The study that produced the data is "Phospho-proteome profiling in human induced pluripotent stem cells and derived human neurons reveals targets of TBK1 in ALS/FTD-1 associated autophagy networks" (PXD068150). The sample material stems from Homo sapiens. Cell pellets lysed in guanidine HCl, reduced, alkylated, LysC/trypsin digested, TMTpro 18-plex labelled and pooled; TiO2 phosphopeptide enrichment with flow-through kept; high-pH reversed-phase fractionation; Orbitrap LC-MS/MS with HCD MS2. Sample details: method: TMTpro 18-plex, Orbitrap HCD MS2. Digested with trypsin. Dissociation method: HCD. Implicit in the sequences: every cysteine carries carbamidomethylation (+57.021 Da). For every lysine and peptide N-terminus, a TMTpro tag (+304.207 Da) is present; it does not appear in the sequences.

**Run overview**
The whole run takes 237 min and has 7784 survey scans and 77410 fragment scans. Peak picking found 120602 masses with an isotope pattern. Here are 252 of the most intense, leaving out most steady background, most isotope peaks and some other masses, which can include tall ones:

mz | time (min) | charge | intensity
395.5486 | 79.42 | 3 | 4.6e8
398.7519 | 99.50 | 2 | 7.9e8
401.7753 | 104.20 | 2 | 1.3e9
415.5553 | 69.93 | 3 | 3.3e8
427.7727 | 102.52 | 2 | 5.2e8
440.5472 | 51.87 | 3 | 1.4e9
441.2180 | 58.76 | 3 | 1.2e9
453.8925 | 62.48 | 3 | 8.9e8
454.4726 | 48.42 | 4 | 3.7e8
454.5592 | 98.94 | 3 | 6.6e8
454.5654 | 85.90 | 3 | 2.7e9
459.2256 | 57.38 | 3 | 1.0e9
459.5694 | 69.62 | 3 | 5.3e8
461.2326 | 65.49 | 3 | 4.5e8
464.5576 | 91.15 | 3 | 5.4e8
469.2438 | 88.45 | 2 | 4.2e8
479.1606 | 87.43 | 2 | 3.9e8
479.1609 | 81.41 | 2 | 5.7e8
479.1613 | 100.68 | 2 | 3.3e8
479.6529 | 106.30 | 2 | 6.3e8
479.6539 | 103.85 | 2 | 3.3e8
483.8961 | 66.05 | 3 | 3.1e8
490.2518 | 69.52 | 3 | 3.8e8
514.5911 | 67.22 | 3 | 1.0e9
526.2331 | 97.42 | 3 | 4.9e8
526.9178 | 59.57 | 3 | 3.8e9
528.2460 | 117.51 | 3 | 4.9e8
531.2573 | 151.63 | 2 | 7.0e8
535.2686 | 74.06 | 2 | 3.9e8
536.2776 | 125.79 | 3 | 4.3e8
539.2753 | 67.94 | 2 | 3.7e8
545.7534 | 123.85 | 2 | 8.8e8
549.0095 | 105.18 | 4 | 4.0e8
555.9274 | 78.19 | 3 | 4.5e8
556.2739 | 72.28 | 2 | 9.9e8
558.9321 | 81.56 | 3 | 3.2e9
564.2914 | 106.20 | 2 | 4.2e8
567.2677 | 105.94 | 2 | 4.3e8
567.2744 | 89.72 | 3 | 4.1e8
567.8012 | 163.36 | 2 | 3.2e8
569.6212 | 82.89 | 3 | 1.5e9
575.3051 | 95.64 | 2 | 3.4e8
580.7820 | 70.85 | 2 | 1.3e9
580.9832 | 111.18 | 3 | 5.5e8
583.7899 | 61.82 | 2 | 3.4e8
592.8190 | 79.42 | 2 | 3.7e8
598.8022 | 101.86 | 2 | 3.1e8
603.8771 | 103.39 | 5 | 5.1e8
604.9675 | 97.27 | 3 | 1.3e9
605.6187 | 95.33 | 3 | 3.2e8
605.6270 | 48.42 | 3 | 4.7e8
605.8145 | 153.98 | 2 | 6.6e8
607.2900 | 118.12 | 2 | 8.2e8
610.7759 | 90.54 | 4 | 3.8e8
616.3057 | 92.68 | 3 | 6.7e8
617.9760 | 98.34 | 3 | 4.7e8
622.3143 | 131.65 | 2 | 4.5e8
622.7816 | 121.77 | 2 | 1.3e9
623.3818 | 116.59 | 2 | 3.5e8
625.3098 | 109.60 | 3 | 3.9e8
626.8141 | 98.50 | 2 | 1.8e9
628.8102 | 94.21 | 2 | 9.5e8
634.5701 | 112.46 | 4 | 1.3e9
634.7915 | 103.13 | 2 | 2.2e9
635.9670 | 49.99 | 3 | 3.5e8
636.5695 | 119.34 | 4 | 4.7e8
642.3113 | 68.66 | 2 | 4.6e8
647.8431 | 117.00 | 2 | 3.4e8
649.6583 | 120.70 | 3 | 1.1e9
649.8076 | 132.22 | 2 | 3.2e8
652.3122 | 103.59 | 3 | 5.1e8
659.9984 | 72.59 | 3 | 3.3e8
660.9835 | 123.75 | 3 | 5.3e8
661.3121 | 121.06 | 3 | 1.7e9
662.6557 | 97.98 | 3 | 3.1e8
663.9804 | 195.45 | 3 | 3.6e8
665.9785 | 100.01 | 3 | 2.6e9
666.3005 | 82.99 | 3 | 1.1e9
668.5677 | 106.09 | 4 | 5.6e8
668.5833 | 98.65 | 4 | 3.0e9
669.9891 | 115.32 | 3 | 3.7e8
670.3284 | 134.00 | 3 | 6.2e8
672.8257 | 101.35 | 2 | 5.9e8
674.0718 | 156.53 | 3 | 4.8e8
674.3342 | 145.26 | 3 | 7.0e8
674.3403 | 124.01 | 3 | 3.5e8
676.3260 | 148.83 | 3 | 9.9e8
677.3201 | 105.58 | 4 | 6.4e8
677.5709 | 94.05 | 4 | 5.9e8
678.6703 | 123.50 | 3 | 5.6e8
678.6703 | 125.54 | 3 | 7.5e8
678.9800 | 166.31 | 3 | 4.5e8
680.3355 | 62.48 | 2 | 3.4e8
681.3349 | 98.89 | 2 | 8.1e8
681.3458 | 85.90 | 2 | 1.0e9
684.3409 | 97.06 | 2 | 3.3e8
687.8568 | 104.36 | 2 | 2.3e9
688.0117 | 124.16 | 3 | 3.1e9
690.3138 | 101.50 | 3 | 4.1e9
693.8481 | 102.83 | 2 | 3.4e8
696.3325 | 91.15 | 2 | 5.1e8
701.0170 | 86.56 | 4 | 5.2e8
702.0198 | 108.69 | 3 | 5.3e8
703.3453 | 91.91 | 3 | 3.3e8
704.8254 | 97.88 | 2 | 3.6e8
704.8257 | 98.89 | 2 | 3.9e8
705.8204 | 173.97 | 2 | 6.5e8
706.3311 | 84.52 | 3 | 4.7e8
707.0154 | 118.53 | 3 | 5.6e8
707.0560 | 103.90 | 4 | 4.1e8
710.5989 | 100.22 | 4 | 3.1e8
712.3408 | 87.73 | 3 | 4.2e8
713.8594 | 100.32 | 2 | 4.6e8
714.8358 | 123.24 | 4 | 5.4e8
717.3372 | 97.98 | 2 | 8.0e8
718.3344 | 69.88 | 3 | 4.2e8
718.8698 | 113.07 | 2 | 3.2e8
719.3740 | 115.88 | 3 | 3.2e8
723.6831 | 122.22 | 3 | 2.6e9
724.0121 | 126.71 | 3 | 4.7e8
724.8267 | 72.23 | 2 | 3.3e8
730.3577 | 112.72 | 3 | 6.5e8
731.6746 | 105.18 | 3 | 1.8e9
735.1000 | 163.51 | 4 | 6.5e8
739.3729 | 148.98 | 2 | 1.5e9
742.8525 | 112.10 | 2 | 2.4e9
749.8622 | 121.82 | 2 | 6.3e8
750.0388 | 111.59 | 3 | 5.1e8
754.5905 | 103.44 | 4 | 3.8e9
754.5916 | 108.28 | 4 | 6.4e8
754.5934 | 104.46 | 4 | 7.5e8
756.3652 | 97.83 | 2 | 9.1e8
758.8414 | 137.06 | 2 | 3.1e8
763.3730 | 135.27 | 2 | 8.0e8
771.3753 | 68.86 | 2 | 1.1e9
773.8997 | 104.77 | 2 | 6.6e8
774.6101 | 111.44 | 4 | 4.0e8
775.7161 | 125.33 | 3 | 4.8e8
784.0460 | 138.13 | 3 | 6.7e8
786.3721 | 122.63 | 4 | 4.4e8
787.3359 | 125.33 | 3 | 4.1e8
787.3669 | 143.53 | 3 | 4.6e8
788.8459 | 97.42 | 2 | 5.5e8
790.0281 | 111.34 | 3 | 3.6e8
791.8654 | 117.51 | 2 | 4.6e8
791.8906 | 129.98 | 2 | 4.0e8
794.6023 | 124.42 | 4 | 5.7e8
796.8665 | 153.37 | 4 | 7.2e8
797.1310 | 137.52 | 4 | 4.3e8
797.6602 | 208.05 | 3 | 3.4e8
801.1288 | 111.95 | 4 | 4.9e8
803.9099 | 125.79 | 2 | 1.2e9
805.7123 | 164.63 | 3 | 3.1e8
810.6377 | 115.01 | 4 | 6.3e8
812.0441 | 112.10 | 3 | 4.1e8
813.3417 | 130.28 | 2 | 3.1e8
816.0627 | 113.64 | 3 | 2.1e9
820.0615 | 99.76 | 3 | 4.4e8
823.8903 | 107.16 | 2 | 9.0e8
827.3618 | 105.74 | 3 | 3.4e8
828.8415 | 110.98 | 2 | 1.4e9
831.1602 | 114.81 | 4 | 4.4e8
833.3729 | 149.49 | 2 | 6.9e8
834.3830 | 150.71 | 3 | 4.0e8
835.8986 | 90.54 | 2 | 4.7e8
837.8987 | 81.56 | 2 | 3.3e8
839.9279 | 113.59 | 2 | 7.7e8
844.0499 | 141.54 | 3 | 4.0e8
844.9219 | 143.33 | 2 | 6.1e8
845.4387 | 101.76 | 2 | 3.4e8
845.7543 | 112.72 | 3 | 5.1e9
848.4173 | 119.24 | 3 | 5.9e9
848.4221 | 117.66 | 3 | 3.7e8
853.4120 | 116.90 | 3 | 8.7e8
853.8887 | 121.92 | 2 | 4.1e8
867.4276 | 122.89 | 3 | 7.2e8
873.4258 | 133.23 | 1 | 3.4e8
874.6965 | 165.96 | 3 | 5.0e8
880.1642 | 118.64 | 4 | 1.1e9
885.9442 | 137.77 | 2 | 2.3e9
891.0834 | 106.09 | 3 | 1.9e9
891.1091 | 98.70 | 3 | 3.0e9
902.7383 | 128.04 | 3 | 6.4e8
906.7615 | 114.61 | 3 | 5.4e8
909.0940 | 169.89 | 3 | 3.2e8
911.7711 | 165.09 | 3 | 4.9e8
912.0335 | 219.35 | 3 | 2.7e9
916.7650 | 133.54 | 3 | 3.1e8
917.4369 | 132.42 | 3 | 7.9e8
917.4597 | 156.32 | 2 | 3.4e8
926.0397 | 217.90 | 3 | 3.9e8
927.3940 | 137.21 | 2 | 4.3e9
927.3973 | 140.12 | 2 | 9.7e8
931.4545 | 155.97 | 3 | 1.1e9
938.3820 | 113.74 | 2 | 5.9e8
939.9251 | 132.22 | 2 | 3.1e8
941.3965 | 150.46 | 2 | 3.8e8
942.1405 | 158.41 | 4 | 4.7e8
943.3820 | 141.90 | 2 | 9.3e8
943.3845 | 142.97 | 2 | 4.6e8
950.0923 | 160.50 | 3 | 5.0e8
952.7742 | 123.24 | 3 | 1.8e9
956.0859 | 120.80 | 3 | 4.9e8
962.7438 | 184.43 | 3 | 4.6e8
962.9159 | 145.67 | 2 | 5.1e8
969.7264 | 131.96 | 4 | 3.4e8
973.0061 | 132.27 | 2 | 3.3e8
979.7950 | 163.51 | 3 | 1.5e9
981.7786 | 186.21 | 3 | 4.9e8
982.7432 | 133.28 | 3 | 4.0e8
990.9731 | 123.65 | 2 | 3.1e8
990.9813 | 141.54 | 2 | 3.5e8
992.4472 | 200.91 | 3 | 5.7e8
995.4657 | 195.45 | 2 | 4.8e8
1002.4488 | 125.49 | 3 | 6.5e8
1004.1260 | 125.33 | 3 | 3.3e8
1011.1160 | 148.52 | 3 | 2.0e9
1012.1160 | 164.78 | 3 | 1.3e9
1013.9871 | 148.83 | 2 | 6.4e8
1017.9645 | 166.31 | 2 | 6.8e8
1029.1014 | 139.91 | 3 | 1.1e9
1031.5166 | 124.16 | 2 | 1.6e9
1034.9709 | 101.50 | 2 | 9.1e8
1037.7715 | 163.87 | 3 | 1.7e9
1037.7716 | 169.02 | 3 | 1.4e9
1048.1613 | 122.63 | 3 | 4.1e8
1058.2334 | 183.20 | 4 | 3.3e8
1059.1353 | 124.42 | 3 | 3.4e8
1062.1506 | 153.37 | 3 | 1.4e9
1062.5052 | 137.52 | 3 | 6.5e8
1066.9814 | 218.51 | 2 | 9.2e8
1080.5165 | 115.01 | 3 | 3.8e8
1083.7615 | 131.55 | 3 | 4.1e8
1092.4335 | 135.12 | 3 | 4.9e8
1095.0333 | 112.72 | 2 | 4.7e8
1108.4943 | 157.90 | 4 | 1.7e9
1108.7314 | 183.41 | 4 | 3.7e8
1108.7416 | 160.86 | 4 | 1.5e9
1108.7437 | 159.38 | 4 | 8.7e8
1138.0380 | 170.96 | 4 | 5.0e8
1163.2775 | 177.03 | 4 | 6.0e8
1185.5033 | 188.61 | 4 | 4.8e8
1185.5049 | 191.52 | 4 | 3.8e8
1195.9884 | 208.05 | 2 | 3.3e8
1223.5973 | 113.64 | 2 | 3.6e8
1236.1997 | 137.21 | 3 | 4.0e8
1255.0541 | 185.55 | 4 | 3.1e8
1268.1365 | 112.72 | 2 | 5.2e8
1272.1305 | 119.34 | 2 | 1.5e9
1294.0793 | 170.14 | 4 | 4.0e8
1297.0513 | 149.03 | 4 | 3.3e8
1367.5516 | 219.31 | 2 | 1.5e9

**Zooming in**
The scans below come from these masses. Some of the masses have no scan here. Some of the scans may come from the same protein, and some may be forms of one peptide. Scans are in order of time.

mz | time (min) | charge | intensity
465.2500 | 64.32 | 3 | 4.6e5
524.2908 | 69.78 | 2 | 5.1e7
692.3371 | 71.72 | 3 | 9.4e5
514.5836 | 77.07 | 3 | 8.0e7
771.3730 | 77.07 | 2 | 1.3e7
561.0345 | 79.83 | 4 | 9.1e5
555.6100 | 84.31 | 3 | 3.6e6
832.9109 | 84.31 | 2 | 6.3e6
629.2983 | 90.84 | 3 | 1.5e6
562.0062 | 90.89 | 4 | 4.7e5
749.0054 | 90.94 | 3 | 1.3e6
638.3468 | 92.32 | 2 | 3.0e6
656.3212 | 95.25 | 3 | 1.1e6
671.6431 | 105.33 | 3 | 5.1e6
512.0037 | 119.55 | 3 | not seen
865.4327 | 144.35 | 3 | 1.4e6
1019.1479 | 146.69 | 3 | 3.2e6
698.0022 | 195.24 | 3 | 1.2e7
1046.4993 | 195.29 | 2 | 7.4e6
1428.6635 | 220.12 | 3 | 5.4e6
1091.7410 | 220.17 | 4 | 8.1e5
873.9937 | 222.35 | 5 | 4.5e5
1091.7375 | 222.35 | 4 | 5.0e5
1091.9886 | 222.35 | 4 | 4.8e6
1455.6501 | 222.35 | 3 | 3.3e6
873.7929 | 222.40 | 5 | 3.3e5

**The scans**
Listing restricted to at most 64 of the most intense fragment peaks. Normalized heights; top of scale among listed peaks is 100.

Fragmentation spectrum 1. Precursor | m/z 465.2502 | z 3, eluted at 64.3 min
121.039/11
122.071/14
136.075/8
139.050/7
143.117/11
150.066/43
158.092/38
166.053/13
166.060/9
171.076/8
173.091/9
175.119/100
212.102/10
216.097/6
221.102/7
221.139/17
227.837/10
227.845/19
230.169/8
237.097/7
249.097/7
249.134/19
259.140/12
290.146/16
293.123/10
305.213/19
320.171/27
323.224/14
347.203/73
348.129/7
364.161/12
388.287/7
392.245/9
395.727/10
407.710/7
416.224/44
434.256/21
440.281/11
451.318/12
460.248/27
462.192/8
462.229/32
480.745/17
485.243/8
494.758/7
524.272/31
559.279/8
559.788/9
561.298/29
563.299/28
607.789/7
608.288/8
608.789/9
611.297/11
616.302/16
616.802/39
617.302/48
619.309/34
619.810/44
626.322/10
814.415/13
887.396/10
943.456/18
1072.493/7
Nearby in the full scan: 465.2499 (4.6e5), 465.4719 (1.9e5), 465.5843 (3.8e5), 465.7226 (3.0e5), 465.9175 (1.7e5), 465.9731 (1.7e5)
Identified fragments: 175.119 (y1 +R), 347.203 (y3 +AT), 462.229 (y4 +D), 561.298 (y5 +V), 416.224 (y7^2+ +NR), 480.745 (y8^2+ +E), 434.256 (b1 +E), 563.299 (b2 +E), 524.272 (b6^2+), 559.788 (b7^2+ +A), 158.092 (y1-NH3), 259.140 (y2-NH3), 814.415 (y7-NH3), 407.710 (y7-NH3^2+), 943.456 (y8-NH3), 173.091 (internal AT), 485.243 (internal NRVD), 305.213 (tag ion)
Peptide matches: {"EENRVDATR": 0.99}
Source protein: Tyrosine-protein phosphatase non-receptor type 14 (PTPN14, Q15678)

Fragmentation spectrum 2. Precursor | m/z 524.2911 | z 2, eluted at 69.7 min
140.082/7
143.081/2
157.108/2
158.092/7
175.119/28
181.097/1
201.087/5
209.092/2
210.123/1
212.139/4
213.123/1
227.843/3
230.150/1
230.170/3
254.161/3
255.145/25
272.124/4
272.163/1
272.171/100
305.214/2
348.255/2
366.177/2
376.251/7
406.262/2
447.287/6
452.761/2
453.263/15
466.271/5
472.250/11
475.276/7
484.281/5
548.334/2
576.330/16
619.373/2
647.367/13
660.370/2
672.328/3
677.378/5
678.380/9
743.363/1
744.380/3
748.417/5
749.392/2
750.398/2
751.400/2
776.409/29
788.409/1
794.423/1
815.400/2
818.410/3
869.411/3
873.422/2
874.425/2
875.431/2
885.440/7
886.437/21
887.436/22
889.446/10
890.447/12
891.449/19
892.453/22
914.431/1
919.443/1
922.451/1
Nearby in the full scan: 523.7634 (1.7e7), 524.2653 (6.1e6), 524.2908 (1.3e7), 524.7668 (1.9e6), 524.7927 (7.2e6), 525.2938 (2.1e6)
Identified fragments: 175.119 (y1 +R), 272.171 (y2 +P), 472.250 (y4 +AE), 672.328 (y6 +AE), 376.251 (b1 +A), 447.287 (b2 +A), 576.330 (b3 +E), 647.367 (b4 +A), 776.409 (b5 +E), 157.108 (y1-H2O), 158.092 (y1-NH3), 254.161 (y2-H2O), 255.145 (y2-NH3), 348.255 (a1), 548.334 (a3), 619.373 (a4), 748.417 (a5), 201.087 (internal AE), 272.124 (internal AEA), 305.214 (tag ion)
Peptide matches: {"AAEAEPR": 0.98}
Source protein: Eukaryotic translation initiation factor 3 subunit B (EIF3B, P55884)

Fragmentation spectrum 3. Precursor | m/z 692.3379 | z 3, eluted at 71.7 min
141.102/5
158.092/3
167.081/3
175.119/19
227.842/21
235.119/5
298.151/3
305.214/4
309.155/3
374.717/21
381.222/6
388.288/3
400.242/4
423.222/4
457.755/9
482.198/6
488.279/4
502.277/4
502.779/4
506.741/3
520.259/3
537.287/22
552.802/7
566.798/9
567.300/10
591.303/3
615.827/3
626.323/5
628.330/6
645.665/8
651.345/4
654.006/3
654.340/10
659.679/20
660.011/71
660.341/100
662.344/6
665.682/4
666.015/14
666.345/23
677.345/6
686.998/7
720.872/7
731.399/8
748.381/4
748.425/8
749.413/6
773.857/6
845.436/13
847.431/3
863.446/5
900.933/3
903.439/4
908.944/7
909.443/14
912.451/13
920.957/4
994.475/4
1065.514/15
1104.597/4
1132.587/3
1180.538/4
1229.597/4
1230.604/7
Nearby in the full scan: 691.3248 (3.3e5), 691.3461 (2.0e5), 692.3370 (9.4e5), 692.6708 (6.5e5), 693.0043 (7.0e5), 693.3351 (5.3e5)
Identified fragments: 175.119 (y1 +R), 537.287 (y4 +PHQ), 748.425 (b4), 374.717 (b4^2+), 502.277 (b7^2+ +APS), 1132.587 (b8 +E), 566.798 (b8^2+), 158.092 (y1-NH3), 520.259 (y4-NH3), 677.345 (y6-H3PO4), 748.381 (y7-H3PO4), 845.436 (y8-H3PO4), 423.222 (y8-H3PO4^2+), 1229.597 (y12-H3PO4), 731.399 (b4-NH3), 720.872 (b12-H3PO4^2+), 1104.597 (a8), 659.679 (precursor-H3PO4^3+), 305.214 (tag ion), 502.779 (b7^2+ 13C), 567.300 (b8^2+ 13C)
Peptide matches: {"RTADAPSEPAAS(ph)PHQR": 0.90}
Source protein: Protein FAM171A1 (FAM171A1, Q5VUB5)

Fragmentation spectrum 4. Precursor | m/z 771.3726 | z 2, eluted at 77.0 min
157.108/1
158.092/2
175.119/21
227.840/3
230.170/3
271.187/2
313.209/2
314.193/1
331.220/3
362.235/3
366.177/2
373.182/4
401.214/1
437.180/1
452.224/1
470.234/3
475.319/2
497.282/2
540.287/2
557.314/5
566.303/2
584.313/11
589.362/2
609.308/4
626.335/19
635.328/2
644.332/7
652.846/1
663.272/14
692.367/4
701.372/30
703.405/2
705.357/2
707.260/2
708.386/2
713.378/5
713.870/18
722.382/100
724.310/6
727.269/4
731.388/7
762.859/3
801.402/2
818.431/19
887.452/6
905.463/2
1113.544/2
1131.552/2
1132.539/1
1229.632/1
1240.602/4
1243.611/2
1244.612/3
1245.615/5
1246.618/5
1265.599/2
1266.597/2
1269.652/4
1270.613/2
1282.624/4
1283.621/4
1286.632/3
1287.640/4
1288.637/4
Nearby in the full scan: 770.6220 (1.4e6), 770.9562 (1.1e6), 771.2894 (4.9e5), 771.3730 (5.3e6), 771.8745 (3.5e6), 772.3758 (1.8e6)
Identified fragments: 175.119 (y1 +R), 331.220 (y2 +R), 557.314 (y4 +PE), 724.310 (y5 +S(ph)), 362.235 (b1 +G), 475.319 (b2 +L), 589.362 (b3 +N), 703.405 (b4 +N), 818.431 (b5 +D), 157.108 (y1-H2O), 158.092 (y1-NH3), 313.209 (y2-H2O), 314.193 (y2-NH3), 540.287 (y4-NH3), 626.335 (y5-H3PO4), 801.402 (b5-NH3), 887.452 (b6-H3PO4), 1113.544 (b8-H3PO4), 1269.652 (b9-H3PO4), 635.328 (b9-H3PO4^2+), 722.382 (precursor-H3PO4^2+), 762.859 (precursor-NH3^2+)
Peptide matches: {"GLNNDS(ph)PERR": 0.99}
Source protein: SLIT-ROBO Rho GTPase-activating protein 1 (SRGAP1, Q7Z6B7)

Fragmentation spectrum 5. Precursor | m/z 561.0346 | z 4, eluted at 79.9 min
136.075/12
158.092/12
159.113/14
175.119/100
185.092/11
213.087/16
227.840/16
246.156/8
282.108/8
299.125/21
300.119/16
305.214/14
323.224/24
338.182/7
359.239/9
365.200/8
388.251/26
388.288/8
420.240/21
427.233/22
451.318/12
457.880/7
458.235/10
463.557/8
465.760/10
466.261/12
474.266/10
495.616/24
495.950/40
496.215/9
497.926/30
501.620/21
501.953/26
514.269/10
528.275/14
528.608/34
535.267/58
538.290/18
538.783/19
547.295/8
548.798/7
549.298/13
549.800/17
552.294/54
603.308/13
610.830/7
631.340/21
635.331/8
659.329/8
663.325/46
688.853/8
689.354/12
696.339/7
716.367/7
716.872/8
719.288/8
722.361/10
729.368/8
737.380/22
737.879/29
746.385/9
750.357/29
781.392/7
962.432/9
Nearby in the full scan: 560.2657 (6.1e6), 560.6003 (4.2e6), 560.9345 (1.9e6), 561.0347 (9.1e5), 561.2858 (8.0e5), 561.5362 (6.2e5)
Identified fragments: 175.119 (y1 +R), 458.235 (y4 +PAD), 547.295 (y9^2+), 365.200 (y9^3+), 427.233 (y11^3+ +SV), 746.385 (y13^2+ +PD), 497.926 (y13^3+), 420.240 (b1 +D), 535.267 (b2 +D), 663.325 (b3 +Q), 750.357 (b4 +S), 962.432 (b6 +PD), 158.092 (y1-NH3), 538.290 (y9-H2O^2+), 538.783 (y9-NH3^2+), 631.340 (y11-H2O^2+), 688.853 (y12-H2O^2+), 737.380 (y13-H2O^2+), 737.879 (y13-NH3^2+), 781.392 (y14-NH3^2+), 635.331 (a3), 722.361 (a4), 185.092 (internal SP), 213.087 (internal PD), 282.108 (internal SPD-H2O), 300.119 (internal SPD), 305.214 (tag ion), 689.354 (y12-H2O^2+ 13C)
Peptide matches: {"DDQSPDSVPERPRPADR": 0.90}
Source protein: Kinase non-catalytic C-lobe domain-containing protein 1 (KNDC1, Q76NI1)

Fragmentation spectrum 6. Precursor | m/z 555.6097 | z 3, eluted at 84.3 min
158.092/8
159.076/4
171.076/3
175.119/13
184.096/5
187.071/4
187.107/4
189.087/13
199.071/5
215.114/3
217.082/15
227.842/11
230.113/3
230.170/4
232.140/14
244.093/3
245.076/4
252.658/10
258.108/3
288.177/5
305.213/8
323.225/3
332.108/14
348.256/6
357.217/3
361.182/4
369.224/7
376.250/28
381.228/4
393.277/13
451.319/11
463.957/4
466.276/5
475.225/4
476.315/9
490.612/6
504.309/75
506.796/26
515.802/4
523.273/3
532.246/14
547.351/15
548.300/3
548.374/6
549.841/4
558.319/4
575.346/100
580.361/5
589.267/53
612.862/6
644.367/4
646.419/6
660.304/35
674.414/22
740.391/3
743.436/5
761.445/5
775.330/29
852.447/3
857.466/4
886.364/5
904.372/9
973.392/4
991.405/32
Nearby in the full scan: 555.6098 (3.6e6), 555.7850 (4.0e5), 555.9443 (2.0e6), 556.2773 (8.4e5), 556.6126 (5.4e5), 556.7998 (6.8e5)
Identified fragments: 175.119 (y1 +R), 232.140 (y2 +G), 361.182 (y3 +E), 475.225 (y4 +N), 532.246 (y5 +G), 589.267 (y6 +G), 660.304 (y7 +A), 775.330 (y8 +D), 904.372 (y9 +E), 991.405 (y10 +S), 376.250 (b1 +A), 504.309 (b2 +Q), 575.346 (b3 +A), 674.414 (b4 +V), 761.445 (b5 +S), 158.092 (y1-NH3), 215.114 (y2-NH3), 886.364 (y9-H2O), 973.392 (y10-H2O), 558.319 (b3-NH3), 743.436 (b5-H2O), 348.256 (a1), 476.315 (a2), 547.351 (a3), 646.419 (a4), 159.076 (internal DA-CO), 187.071 (internal DA), 187.107 (internal VS), 189.087 (internal SE-CO), 199.071 (internal SE-H2O), 217.082 (internal SE), 244.093 (internal NE), 245.076 (internal ED), 332.108 (internal SED), 305.213 (tag ion)
Peptide matches: {"AQAVSEDAGGNEGR": 0.99}
Source protein: Eukaryotic translation initiation factor 3 subunit B (EIF3B, P55884)

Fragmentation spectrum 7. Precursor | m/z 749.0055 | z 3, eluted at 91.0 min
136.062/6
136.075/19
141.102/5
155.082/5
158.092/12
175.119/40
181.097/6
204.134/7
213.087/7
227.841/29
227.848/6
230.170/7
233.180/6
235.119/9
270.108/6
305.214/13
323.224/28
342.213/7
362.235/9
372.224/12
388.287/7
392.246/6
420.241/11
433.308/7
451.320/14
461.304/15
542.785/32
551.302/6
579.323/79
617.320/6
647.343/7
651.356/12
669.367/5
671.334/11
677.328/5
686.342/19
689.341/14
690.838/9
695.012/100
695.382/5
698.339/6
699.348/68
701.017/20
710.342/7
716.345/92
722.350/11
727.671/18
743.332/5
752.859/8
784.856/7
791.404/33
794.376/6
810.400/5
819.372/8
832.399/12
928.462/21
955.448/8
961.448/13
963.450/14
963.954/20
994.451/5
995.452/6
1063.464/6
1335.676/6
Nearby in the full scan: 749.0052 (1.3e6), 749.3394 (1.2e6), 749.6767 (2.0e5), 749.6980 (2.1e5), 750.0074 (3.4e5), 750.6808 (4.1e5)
Identified fragments: 175.119 (y1 +R), 579.323 (y5), 791.404 (y7 +PD), 928.462 (y8 +H), 542.785 (y9^2+ +R), 699.348 (y12^2+ +PTD), 420.241 (b1 +D), 158.092 (y1-NH3), 342.213 (y3-NH3), 677.328 (y6-NH3), 690.838 (y12-NH3^2+), 617.320 (b3-CH4SO), 1063.464 (b7-H3PO4), 784.856 (b11-H3PO4^2+), 392.246 (a1), 716.345 (precursor-H3PO4^3+), 727.671 (precursor-CH4SO^3+), 743.332 (precursor-NH3^3+), 213.087 (internal PD), 235.119 (internal HP), 270.108 (internal PDG), 136.075 (immonium Y), 305.214 (tag ion)
Peptide matches: {"DM(ox)NS(ph)PTDRHPDGYLAR": 0.90}
Source protein: SLIT-ROBO Rho GTPase-activating protein 1 (SRGAP1, Q7Z6B7)

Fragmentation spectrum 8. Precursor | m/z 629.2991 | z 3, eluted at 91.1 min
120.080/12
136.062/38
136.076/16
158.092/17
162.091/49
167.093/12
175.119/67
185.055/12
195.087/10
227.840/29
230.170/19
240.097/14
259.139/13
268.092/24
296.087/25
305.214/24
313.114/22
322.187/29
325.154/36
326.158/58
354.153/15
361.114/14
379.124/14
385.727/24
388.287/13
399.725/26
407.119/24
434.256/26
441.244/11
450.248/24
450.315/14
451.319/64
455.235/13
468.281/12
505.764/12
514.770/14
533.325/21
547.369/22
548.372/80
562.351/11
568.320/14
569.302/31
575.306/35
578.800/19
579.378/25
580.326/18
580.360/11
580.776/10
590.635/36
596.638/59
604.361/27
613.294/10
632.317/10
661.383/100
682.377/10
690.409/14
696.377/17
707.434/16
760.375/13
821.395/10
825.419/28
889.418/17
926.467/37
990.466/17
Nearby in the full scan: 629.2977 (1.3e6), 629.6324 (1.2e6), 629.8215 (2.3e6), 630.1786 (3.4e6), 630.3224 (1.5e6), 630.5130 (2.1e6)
Identified fragments: 175.119 (y1 +R), 434.256 (b1 +E), 533.325 (b2 +V), 604.361 (b3 +A), 661.383 (b4 +G), 399.725 (b5^2+ +H), 450.248 (b6^2+ +T), 514.770 (b7^2+ +E), 578.800 (b8^2+ +Q), 158.092 (y1-NH3), 632.317 (y5-H3PO4), 760.375 (y6-H3PO4), 889.418 (y7-H3PO4), 990.466 (y8-H3PO4), 441.244 (b6-H2O^2+), 505.764 (b7-H2O^2+), 596.638 (precursor-H3PO4^3+), 305.214 (tag ion)
Peptide matches: {"EVAGHTEQLQM(ox)S(ph)R": 0.99}
Source protein: Keratin, type I cytoskeletal 19 (KRT19, P08727) (or a close relative)

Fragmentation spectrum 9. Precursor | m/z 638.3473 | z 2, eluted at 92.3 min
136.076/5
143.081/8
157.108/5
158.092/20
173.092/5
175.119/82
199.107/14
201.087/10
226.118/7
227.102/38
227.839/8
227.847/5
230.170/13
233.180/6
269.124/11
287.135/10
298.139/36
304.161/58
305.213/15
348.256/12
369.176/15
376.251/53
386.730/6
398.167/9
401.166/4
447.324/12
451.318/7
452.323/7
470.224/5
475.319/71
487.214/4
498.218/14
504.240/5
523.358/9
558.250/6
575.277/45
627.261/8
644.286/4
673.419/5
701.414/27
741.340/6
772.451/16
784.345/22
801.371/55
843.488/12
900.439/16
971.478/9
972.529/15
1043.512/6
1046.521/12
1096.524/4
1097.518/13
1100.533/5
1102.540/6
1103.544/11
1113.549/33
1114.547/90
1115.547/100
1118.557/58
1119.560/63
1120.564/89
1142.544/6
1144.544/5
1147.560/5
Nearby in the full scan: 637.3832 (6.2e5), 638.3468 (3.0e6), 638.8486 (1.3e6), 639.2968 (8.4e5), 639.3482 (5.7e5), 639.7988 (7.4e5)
Identified fragments: 175.119 (y1 +R), 304.161 (y2 +E), 504.240 (y4 +AE), 575.277 (y5 +A), 801.371 (y7 +PE), 900.439 (y8 +V), 376.251 (b1 +A), 475.319 (b2 +V), 701.414 (b4 +PE), 772.451 (b5 +A), 843.488 (b6 +A), 972.529 (b7 +E), 157.108 (y1-H2O), 158.092 (y1-NH3), 287.135 (y2-NH3), 487.214 (y4-NH3), 558.250 (y5-NH3), 784.345 (y7-NH3), 348.256 (a1), 447.324 (a2), 673.419 (a4), 143.081 (internal AA), 173.092 (internal EA-CO), 199.107 (internal PE-CO), 201.087 (internal EA), 227.102 (internal PE), 298.139 (internal PEA), 369.176 (internal PEAA), 401.166 (internal EAAE), 498.218 (internal PEAAE), 627.261 (internal PEAAEE), 305.213 (tag ion)
Peptide matches: {"AVPEAAEER": 0.99}
Source protein: Eukaryotic translation initiation factor 3 subunit B (EIF3B, P55884)

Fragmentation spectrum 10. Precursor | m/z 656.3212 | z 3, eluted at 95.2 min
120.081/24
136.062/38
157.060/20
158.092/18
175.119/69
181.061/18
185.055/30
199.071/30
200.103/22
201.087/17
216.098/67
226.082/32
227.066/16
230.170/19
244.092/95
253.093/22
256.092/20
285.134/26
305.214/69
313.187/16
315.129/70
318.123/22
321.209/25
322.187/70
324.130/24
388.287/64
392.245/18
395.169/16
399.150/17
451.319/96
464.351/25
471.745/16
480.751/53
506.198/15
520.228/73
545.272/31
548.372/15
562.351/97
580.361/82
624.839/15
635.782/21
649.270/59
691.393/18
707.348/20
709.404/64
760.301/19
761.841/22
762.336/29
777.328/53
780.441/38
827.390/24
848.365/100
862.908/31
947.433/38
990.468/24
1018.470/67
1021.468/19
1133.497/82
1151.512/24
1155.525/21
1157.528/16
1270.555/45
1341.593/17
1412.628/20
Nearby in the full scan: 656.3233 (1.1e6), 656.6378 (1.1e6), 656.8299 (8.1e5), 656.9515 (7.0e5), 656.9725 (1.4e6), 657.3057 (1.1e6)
Identified fragments: no ion series assigned
Peptide matches: unidentified

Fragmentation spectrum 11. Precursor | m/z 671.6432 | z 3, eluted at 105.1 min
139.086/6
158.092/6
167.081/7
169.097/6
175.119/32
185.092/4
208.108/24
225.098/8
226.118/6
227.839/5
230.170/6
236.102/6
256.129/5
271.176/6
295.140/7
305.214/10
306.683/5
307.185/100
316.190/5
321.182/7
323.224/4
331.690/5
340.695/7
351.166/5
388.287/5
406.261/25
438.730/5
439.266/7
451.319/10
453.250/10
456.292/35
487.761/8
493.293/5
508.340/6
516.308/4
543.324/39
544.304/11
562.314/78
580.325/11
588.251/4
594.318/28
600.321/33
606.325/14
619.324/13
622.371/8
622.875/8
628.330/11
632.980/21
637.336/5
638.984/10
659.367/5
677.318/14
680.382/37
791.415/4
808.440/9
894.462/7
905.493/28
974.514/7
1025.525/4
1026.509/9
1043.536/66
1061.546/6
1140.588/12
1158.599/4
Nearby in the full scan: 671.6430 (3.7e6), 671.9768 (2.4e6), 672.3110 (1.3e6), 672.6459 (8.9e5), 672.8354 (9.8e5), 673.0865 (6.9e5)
Identified fragments: 175.119 (y1 +R), 456.292 (y4 +PAL), 543.324 (y5 +S), 680.382 (y6 +H), 340.695 (y6^2+), 808.440 (y7 +Q), 905.493 (y8 +P), 453.250 (y8^2+), 677.318 (y12^2+), 406.261 (b1 +T), 493.293 (b2 +S), 158.092 (y1-NH3), 271.176 (y2-NH3), 439.266 (y4-NH3), 331.690 (y6-H2O^2+), 791.415 (y7-NH3), 974.514 (y9-H3PO4), 487.761 (y9-H3PO4^2+), 1061.546 (y10-H3PO4), 1158.599 (y11-H3PO4), 628.330 (y12-H3PO4^2+), 562.314 (b3-H3PO4), 659.367 (b4-H3PO4), 638.984 (precursor-H3PO4^3+), 167.081 (internal PS-H2O), 169.097 (internal PA), 185.092 (internal PS), 225.098 (internal HS), 226.118 (internal PQ), 256.129 (internal SPA), 305.214 (tag ion)
Peptide matches: {"TSS(ph)PPSS(ph)PQHSPALR": 0.98}
Source protein: PR domain zinc finger protein 2 (PRDM2, Q13029)

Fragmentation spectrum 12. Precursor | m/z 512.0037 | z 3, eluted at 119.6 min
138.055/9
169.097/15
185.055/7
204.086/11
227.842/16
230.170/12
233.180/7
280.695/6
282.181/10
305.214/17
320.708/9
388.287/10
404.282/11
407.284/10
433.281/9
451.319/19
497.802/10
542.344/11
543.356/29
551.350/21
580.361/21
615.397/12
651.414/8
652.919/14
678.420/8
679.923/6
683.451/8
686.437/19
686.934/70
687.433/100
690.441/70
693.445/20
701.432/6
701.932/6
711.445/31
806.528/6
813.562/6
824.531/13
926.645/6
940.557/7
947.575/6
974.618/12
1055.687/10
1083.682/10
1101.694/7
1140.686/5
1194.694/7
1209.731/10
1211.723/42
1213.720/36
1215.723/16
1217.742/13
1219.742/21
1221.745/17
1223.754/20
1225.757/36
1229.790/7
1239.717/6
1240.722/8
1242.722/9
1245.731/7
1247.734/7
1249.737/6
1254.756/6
Identified fragments: 451.319 (y1 +K), 580.361 (y2 +E), 693.445 (y3 +L), 1083.682 (b7), 542.344 (b7^2+), 824.531 (b5-NH3), 1055.687 (a7), 305.214 (tag ion)
Peptide matches: {"ILGPRLEK": 0.40, "other": 0.60}
Source protein: Thioredoxin, mitochondrial (TXN2, Q99757), if the peptide is right

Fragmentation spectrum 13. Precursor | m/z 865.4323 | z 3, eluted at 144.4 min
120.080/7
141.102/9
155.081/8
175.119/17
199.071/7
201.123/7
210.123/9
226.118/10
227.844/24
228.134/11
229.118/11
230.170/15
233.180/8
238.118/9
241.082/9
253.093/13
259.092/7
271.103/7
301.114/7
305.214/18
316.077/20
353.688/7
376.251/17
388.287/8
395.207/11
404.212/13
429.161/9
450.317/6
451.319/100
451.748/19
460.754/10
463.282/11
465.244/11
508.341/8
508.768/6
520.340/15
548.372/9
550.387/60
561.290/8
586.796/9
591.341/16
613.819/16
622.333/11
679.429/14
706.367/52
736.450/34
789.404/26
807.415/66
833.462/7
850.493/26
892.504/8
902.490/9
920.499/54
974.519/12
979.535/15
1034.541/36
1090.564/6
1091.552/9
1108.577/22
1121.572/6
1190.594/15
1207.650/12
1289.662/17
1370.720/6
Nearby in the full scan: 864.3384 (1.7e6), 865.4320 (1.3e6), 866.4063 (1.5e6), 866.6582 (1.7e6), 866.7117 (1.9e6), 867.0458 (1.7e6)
Identified fragments: 451.319 (y1 +K), 550.387 (y2 +V), 679.429 (y3 +E), 736.450 (y4 +G), 850.493 (y5 +N), 979.535 (y6 +E), 1108.577 (y7 +E), 1207.650 (y8 +V), 376.251 (b1 +A), 463.282 (b2 +S), 591.341 (b3 +Q), 706.367 (b4 +D), 807.415 (b5 +T), 920.499 (b6 +I), 1034.541 (b7 +N), 1121.572 (b8 +S), 833.462 (y5-NH3), 1090.564 (y7-H2O), 1091.552 (y7-NH3), 789.404 (b5-H2O), 902.490 (b6-H2O), 1190.594 (b9-H3PO4), 1289.662 (b10-H3PO4), 892.504 (a6), 201.123 (internal VE-CO), 228.134 (internal IN), 229.118 (internal VE), 241.082 (internal EE-H2O), 259.092 (internal EE), 301.114 (internal ENG), 305.214 (tag ion)
Peptide matches: {"ASQDTINSS(ph)VVEENGEVK": 0.98}
Source protein: PR domain zinc finger protein 2 (PRDM2, Q13029)

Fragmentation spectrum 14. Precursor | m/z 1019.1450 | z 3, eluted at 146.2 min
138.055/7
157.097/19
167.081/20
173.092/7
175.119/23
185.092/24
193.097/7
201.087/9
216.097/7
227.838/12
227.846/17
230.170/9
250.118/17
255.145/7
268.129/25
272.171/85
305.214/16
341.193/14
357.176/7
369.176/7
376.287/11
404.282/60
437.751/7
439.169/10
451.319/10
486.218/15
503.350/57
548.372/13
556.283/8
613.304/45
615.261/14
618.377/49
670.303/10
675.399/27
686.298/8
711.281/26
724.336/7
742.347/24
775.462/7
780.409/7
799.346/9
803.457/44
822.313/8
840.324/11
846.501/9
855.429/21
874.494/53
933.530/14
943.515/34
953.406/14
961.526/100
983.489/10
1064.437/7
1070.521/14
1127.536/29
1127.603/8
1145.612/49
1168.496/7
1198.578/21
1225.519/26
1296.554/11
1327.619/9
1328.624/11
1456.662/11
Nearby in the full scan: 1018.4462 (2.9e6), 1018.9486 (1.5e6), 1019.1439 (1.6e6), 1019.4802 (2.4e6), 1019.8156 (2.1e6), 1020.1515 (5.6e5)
Identified fragments: 175.119 (y1 +R), 272.171 (y2 +P), 439.169 (y3 +S(ph)), 711.281 (y6 +GSQ), 840.324 (y7 +E), 953.406 (y8 +L), 1168.496 (y10 +SQ), 1225.519 (y11 +G), 1296.554 (y12 +A), 404.282 (b1 +V), 503.350 (b2 +V), 618.377 (b3 +N(deam)), 675.399 (b4 +G), 803.457 (b5 +Q), 874.494 (b6 +A), 961.526 (b7 +S), 1145.612 (b9 +PS), 255.145 (y2-NH3), 341.193 (y3-H3PO4), 556.283 (y5-H3PO4), 613.304 (y6-H3PO4), 742.347 (y7-H3PO4), 822.313 (y7-H2O), 855.429 (y8-H3PO4), 983.489 (y9-H3PO4), 1064.437 (y9-NH3), 1070.521 (y10-H3PO4), 1127.536 (y11-H3PO4), 1198.578 (y12-H3PO4), 1327.619 (y13-H3PO4), 1456.662 (y14-H3PO4), 943.515 (b7-H2O), 1127.603 (b9-H2O), 376.287 (a1), 775.462 (a5), 846.501 (a6), 933.530 (a7), 157.097 (internal SP-CO), 167.081 (internal SP-H2O), 173.092 (internal TA), 185.092 (internal SP), 201.087 (internal AE), 216.097 (internal SQ), 357.176 (internal PSTA), 369.176 (internal SPSP), 486.218 (internal PSTAE), 615.261 (internal PSTAEE), 305.214 (tag ion), 1328.624 (y13-H3PO4 13C)
Peptide matches: {"VVN(deam)GQASPSPSTAEEAGSQLEGSQS(ph)PR": 0.90}
Source protein: Kinase non-catalytic C-lobe domain-containing protein 1 (KNDC1, Q76NI1)

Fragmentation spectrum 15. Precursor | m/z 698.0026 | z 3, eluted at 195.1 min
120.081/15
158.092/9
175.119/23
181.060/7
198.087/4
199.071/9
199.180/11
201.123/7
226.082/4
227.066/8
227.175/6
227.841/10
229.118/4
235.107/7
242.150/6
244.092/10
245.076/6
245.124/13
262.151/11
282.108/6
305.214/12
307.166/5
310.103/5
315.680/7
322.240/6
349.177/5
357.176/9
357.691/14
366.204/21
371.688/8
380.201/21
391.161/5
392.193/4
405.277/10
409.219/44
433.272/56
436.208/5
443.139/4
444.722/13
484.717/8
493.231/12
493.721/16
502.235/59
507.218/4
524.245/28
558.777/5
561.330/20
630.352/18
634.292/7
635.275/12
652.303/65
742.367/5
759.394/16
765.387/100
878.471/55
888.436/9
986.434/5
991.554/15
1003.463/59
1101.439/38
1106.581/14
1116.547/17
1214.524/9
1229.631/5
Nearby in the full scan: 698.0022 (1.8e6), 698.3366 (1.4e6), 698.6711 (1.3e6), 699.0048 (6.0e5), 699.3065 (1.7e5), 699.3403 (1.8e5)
Identified fragments: 175.119 (y1 +R), 262.151 (y2 +S), 409.219 (y3 +F), 524.245 (y4 +D), 652.303 (y5 +Q), 765.387 (y6 +L), 878.471 (y7 +L), 991.554 (y8 +L), 1106.581 (y9 +D), 433.272 (b1 +Q), 561.330 (b2 +Q), 1101.439 (b6), 1214.524 (b7 +L), 158.092 (y1-NH3), 245.124 (y2-NH3), 392.193 (y3-NH3), 507.218 (y4-NH3), 634.292 (y5-H2O), 635.275 (y5-NH3), 630.352 (b3-H3PO4), 759.394 (b4-H3PO4), 888.436 (b5-H3PO4), 1003.463 (b6-H3PO4), 1116.547 (b7-H3PO4), 1229.631 (b8-H3PO4), 405.277 (a1), 199.180 (internal LL-CO), 201.123 (internal DL-CO), 227.066 (internal ED-H2O), 227.175 (internal LL), 229.118 (internal DL), 235.107 (internal FS), 242.150 (internal LQ), 244.092 (internal QD), 245.076 (internal ED), 357.176 (internal LQD), 391.161 (internal QDF), 120.081 (immonium F), 305.214 (tag ion)
Peptide matches: {"QQS(ph)EEDLLLQDFSR": 0.99}
Source protein: Translocon-associated protein subunit gamma (SSR3, Q9UNL2)

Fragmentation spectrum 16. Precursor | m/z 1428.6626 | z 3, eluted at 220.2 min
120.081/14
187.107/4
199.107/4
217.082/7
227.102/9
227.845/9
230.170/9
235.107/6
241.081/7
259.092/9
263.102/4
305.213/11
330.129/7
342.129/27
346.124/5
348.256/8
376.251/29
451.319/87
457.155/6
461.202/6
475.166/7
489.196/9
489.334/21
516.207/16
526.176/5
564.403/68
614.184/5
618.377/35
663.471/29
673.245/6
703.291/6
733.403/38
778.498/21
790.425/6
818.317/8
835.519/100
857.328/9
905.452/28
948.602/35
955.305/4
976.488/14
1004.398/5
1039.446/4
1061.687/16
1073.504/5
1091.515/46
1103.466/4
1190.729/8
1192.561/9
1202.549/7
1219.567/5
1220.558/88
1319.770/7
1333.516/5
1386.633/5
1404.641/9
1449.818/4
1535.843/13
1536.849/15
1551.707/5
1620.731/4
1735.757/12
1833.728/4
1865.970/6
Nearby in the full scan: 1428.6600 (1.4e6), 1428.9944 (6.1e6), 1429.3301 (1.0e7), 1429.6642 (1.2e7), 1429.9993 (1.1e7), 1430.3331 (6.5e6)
Identified fragments: 451.319 (y1 +K), 564.403 (y2 +L), 663.471 (y3 +V), 778.498 (y4 +D), 835.519 (y5 +G), 948.602 (y6 +L), 1061.687 (y7 +L), 1190.729 (y8 +E), 1319.770 (y9 +E), 1535.843 (y11 +SE), 376.251 (b1 +A), 489.334 (b2 +L), 618.377 (b3 +E), 1219.567 (b9), 1073.504 (b8-NH3), 1202.549 (b9-NH3), 348.256 (a1), 187.107 (internal VS), 199.107 (internal EP-CO), 217.082 (internal SE), 227.102 (internal EP), 235.107 (internal FS), 241.081 (internal EE-H2O), 259.092 (internal EE), 263.102 (internal DF), 330.129 (internal VDD), 342.129 (internal DEP), 346.124 (internal SEE), 457.155 (internal DPED), 475.166 (internal SEEE), 489.196 (internal PEDF), 614.184 (internal PS(ph)FSD), 703.291 (internal PEDFVD), 120.081 (immonium F), 305.213 (tag ion), 1536.849 (y11 13C)
Peptide matches: {"ALENGDADEPS(ph)FSDPEDFVDDVSEEELLGDVLK": 0.45, "ALENGDADEPSFS(ph)DPEDFVDDVSEEELLGDVLK": 0.40, "other": 0.15}
Source protein: Eukaryotic translation initiation factor 3 subunit B (EIF3B, P55884)

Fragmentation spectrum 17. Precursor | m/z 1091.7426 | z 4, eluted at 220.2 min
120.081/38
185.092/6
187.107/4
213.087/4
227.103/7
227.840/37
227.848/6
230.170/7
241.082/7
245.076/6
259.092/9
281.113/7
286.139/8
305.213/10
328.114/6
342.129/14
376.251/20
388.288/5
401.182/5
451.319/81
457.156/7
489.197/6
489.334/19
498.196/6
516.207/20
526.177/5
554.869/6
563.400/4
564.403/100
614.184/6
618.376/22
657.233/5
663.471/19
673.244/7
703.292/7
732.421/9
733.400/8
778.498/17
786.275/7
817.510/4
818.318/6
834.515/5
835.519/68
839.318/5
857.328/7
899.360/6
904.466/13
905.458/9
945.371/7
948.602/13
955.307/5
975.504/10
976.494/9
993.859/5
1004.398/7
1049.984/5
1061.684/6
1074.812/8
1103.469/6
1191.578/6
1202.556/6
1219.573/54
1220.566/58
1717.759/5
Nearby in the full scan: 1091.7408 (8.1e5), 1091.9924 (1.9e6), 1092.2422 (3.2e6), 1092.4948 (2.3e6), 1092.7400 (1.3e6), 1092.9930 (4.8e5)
Identified fragments: 451.319 (y1 +K), 564.403 (y2 +L), 663.471 (y3 +V), 778.498 (y4 +D), 835.519 (y5 +G), 948.602 (y6 +L), 1061.684 (y7 +L), 376.251 (b1 +A), 489.334 (b2 +L), 618.376 (b3 +E), 732.421 (b4 +N), 904.466 (b6 +GD), 975.504 (b7 +A), 1219.573 (b9 +DE), 817.510 (y5-H2O), 1202.556 (b9-NH3), 1191.578 (a9), 185.092 (internal DP-CO), 187.107 (internal VS), 213.087 (internal DP), 227.103 (internal EP), 241.082 (internal EE-H2O), 245.076 (internal DE), 259.092 (internal EE), 286.139 (internal LGD), 342.129 (internal DEP), 457.156 (internal DPED), 489.197 (internal PEDF), 703.292 (internal PEDFVD), 120.081 (immonium F), 305.213 (tag ion)
Peptide matches: {"ALENGDADEPS(ph)FS(ph)DPEDFVDDVSEEELLGDVLK": 0.40, "ALENGDADEPS(ph)FSDPEDFVDDVS(ph)EEELLGDVLK": 0.25, "ALENGDADEPSFS(ph)DPEDFVDDVS(ph)EEELLGDVLK": 0.25}
Source protein: Eukaryotic translation initiation factor 3 subunit B (EIF3B, P55884)

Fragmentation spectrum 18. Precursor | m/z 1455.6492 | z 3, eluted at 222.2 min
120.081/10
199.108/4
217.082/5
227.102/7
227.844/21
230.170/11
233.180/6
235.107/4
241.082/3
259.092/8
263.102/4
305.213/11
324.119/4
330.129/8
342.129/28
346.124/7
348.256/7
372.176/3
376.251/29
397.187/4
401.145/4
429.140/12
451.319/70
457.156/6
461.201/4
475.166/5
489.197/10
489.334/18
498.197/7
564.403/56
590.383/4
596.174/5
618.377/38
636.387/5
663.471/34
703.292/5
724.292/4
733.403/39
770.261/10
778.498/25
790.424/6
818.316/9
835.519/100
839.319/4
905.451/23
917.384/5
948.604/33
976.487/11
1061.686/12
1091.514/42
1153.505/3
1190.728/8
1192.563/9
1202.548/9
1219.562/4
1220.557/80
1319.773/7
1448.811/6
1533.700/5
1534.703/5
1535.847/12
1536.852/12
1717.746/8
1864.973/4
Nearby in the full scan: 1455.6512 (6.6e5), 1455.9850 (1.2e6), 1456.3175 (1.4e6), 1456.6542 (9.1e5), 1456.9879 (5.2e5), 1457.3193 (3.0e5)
Identified fragments: 451.319 (y1 +K), 564.403 (y2 +L), 663.471 (y3 +V), 778.498 (y4 +D), 835.519 (y5 +G), 948.604 (y6 +L), 1061.686 (y7 +L), 1190.728 (y8 +E), 1319.773 (y9 +E), 1448.811 (y10 +E), 376.251 (b1 +A), 489.334 (b2 +L), 618.377 (b3 +E), 733.403 (b4 +N(deam)), 790.424 (b5 +G), 905.451 (b6 +D), 976.487 (b7 +A), 1091.514 (b8 +D), 1220.557 (b9 +E), 1202.548 (b9-H2O), 1533.700 (b12-H3PO4), 348.256 (a1), 590.383 (a3), 1192.563 (a9), 199.108 (internal EP-CO), 227.102 (internal EP), 235.107 (internal FS), 241.082 (internal EE-H2O), 259.092 (internal EE), 263.102 (internal DF), 324.119 (internal DEP-H2O), 330.129 (internal VDD), 342.129 (internal DEP), 372.176 (internal EEL), 457.156 (internal DPED), 489.197 (internal PEDF), 703.292 (internal PEDFVD), 120.081 (immonium F), 305.213 (tag ion), 1534.703 (b12-H3PO4 13C)
Peptide matches: {"ALEN(deam)GDADEPS(ph)FSDPEDFVDDVS(ph)EEELLGDVLK": 0.90}
Source protein: Eukaryotic translation initiation factor 3 subunit B (EIF3B, P55884)

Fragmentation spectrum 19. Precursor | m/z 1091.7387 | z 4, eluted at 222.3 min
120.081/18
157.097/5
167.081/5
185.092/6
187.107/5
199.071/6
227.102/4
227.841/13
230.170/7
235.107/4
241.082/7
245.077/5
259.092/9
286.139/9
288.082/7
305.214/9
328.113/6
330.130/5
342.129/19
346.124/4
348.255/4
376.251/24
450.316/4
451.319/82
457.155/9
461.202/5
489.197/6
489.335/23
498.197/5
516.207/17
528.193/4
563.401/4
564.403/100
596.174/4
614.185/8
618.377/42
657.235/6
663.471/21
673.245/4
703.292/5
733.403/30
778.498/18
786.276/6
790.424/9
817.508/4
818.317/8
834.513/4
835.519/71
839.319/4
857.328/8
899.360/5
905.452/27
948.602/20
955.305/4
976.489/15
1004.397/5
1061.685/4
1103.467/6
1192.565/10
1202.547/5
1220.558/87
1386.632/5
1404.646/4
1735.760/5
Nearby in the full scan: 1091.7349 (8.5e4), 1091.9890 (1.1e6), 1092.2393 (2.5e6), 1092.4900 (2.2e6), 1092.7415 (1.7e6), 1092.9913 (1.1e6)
Identified fragments: 451.319 (y1 +K), 564.403 (y2 +L), 663.471 (y3 +V), 778.498 (y4 +D), 835.519 (y5 +G), 948.602 (y6 +L), 1061.685 (y7 +L), 376.251 (b1 +A), 489.335 (b2 +L), 618.377 (b3 +E), 817.508 (y5-H2O), 1202.547 (b9-NH3), 348.255 (a1), 187.107 (internal VS), 227.102 (internal EP), 241.082 (internal EE-H2O), 245.077 (internal DE), 259.092 (internal EE), 286.139 (internal LGD), 328.113 (internal SEE-H2O), 330.130 (internal VDD), 342.129 (internal DEP), 346.124 (internal SEE), 457.155 (internal DPED), 489.197 (internal PEDF), 703.292 (internal PEDFVD), 120.081 (immonium F), 305.214 (tag ion)
Peptide matches: {"ALENGDADEPS(ph)FS(ph)DPEDFVDDVSEEELLGDVLK": 0.40, "ALENGDADEPSFS(ph)DPEDFVDDVS(ph)EEELLGDVLK": 0.25, "ALENGDADEPS(ph)FSDPEDFVDDVS(ph)EEELLGDVLK": 0.25}
Source protein: Eukaryotic translation initiation factor 3 subunit B (EIF3B, P55884)

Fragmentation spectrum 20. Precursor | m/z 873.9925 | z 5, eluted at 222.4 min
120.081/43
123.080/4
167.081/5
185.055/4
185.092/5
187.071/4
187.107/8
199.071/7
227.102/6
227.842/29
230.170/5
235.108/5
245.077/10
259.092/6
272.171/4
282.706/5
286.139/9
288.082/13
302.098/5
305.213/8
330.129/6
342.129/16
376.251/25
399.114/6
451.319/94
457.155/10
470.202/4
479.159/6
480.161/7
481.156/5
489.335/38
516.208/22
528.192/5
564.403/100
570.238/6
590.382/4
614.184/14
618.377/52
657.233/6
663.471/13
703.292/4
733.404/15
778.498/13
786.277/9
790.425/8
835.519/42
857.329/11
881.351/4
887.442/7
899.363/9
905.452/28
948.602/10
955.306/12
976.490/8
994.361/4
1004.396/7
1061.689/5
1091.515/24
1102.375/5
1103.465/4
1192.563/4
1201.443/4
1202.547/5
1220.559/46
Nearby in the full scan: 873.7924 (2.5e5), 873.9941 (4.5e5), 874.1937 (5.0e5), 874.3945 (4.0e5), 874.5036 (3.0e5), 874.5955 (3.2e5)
Identified fragments: 451.319 (y1 +K), 564.403 (y2 +L), 282.706 (y2^2+), 663.471 (y3 +V), 778.498 (y4 +D), 835.519 (y5 +G), 948.602 (y6 +L), 1061.689 (y7 +L), 376.251 (b1 +A), 489.335 (b2 +L), 618.377 (b3 +E), 733.404 (b4 +N(deam)), 790.425 (b5 +G), 905.452 (b6 +D), 976.490 (b7 +A), 1091.515 (b8 +D), 1220.559 (b9 +E), 887.442 (b6-H2O), 1202.547 (b9-H2O), 590.382 (a3), 1192.563 (a9), 187.071 (internal DA), 187.107 (internal VS), 227.102 (internal EP), 245.077 (internal EN(deam)), 259.092 (internal EE), 286.139 (internal LGD), 288.082 (internal N(deam)GD), 302.098 (internal EN(deam)G), 330.129 (internal VDD), 342.129 (internal DEP), 457.155 (internal DPED), 703.292 (internal PEDFVD), 120.081 (immonium F), 305.213 (tag ion)
Peptide matches: {"ALEN(deam)GDADEPS(ph)FS(ph)DPEDFVDDVSEEELLGDVLK isolated at M+1": 0.90}
Source protein: Eukaryotic translation initiation factor 3 subunit B (EIF3B, P55884)

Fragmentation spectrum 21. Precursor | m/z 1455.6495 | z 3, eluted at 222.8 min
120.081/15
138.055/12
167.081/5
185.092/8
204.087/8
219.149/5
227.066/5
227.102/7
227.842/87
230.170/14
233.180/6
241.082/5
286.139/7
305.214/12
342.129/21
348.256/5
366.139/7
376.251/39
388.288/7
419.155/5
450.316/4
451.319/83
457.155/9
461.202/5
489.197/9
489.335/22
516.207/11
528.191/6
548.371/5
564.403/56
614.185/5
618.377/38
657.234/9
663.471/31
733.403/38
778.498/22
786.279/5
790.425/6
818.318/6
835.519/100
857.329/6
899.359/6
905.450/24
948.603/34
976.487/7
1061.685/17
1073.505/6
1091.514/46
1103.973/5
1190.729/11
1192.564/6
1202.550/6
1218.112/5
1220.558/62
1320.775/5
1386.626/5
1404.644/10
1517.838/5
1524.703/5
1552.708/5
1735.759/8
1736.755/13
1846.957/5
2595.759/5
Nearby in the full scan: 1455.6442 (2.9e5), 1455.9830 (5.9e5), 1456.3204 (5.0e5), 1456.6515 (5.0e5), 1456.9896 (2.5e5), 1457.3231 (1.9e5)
The same precursor as scan 18. The peaks in common include scan 18's y1, y2, y3, y4, y5, y6, y7 and y8.
Identified fragments: 451.319 (y1 +K), 564.403 (y2 +L), 663.471 (y3 +V), 778.498 (y4 +D), 835.519 (y5 +G), 948.603 (y6 +L), 1061.685 (y7 +L), 1190.729 (y8 +E), 376.251 (b1 +A), 489.335 (b2 +L), 618.377 (b3 +E), 733.403 (b4 +N(deam)), 790.425 (b5 +G), 905.450 (b6 +D), 976.487 (b7 +A), 1091.514 (b8 +D), 1220.558 (b9 +E), 1517.838 (y11-H3PO4), 1846.957 (y14-H3PO4), 1073.505 (b8-H2O), 1202.550 (b9-H2O), 1386.626 (b11-H3PO4), 1735.759 (b14-H3PO4), 348.256 (a1), 1192.564 (a9), 227.102 (internal EP), 286.139 (internal LGD), 342.129 (internal DEP), 457.155 (internal DPED), 489.197 (internal PEDF), 614.185 (internal PS(ph)FSD), 120.081 (immonium F), 305.214 (tag ion), 1736.755 (b14-H3PO4 13C)
Peptide matches: {"ALEN(deam)GDADEPS(ph)FSDPEDFVDDVS(ph)EEELLGDVLK": 0.90}
Source protein: Eukaryotic translation initiation factor 3 subunit B (EIF3B, P55884)

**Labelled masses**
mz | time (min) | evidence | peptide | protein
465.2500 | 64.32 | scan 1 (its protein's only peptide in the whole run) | EENRVDATR | PTPN14 (rests on one peptide)
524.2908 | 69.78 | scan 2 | AAEAEPR | EIF3B
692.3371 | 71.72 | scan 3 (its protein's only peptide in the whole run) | RTADAPSEPAAS(ph)PHQR | FAM171A1 (rests on one peptide)
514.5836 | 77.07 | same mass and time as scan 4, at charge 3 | GLNNDS(ph)PERR | SRGAP1
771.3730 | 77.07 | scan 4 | GLNNDS(ph)PERR | SRGAP1
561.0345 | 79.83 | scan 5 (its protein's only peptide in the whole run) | DDQSPDSVPERPRPADR | KNDC1 (rests on one peptide)
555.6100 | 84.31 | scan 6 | AQAVSEDAGGNEGR | EIF3B
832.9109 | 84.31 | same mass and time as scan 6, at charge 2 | AQAVSEDAGGNEGR | EIF3B
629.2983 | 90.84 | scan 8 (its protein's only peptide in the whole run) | EVAGHTEQLQM(ox)S(ph)R | KRT19 (or a close relative) (rests on one peptide)
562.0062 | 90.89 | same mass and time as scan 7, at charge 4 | DM(ox)NS(ph)PTDRHPDGYLAR | SRGAP1
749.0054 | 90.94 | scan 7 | DM(ox)NS(ph)PTDRHPDGYLAR | SRGAP1
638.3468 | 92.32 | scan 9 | AVPEAAEER | EIF3B
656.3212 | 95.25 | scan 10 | not assigned | -
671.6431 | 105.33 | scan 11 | TSS(ph)PPSS(ph)PQHSPALR | PRDM2
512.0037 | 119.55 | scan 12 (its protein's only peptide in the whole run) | ILGPRLEK (only a guess) | TXN2, if the peptide is right (rests on one peptide)
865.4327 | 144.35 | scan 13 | ASQDTINSS(ph)VVEENGEVK | PRDM2
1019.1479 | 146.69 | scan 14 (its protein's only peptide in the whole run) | VVN(deam)GQASPSPSTAEEAGSQLEGSQS(ph)PR | KNDC1 (rests on one peptide)
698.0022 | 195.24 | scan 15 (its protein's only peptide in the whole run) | QQS(ph)EEDLLLQDFSR | SSR3 (rests on one peptide)
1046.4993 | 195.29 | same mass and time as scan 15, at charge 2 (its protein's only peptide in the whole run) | QQS(ph)EEDLLLQDFSR | SSR3 (rests on one peptide)
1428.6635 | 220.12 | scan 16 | ALENGDADEPS(ph)FSDPEDFVDDVSEEELLGDVLK (site uncertain) | EIF3B
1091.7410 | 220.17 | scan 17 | ALENGDADEPS(ph)FS(ph)DPEDFVDDVSEEELLGDVLK (site uncertain) | EIF3B
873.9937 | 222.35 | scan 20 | ALEN(deam)GDADEPS(ph)FS(ph)DPEDFVDDVSEEELLGDVLK isolated at M+1 | EIF3B
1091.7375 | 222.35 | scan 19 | ALENGDADEPS(ph)FS(ph)DPEDFVDDVSEEELLGDVLK (site uncertain) | EIF3B
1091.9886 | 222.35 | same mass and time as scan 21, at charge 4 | ALEN(deam)GDADEPS(ph)FSDPEDFVDDVS(ph)EEELLGDVLK | EIF3B
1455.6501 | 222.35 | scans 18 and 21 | ALEN(deam)GDADEPS(ph)FSDPEDFVDDVS(ph)EEELLGDVLK | EIF3B
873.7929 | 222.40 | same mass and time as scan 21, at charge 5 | ALEN(deam)GDADEPS(ph)FSDPEDFVDDVS(ph)EEELLGDVLK | EIF3B

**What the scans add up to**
- Scans 2, 6, 9, 16, 17, 18, 19, 20 and 21: 4 peptides of Eukaryotic translation initiation factor 3 subunit B (EIF3B, P55884). These scans cover residues 8-16 and 121-174 of its 814 residues.
- Scans 4 and 7: 2 peptides of SLIT-ROBO Rho GTPase-activating protein 1 (SRGAP1, Q7Z6B7). These scans cover residues 832-847 and 901-910 of its 1085 residues.
- Scans 5 and 14: 2 peptides of Kinase non-catalytic C-lobe domain-containing protein 1 (KNDC1, Q76NI1). These scans cover residues 856-872 and 958-984 of its 1749 residues.
- Scans 11 and 13: 2 peptides of PR domain zinc finger protein 2 (PRDM2, Q13029). These scans cover residues 463-480 and 737-751 of its 1718 residues.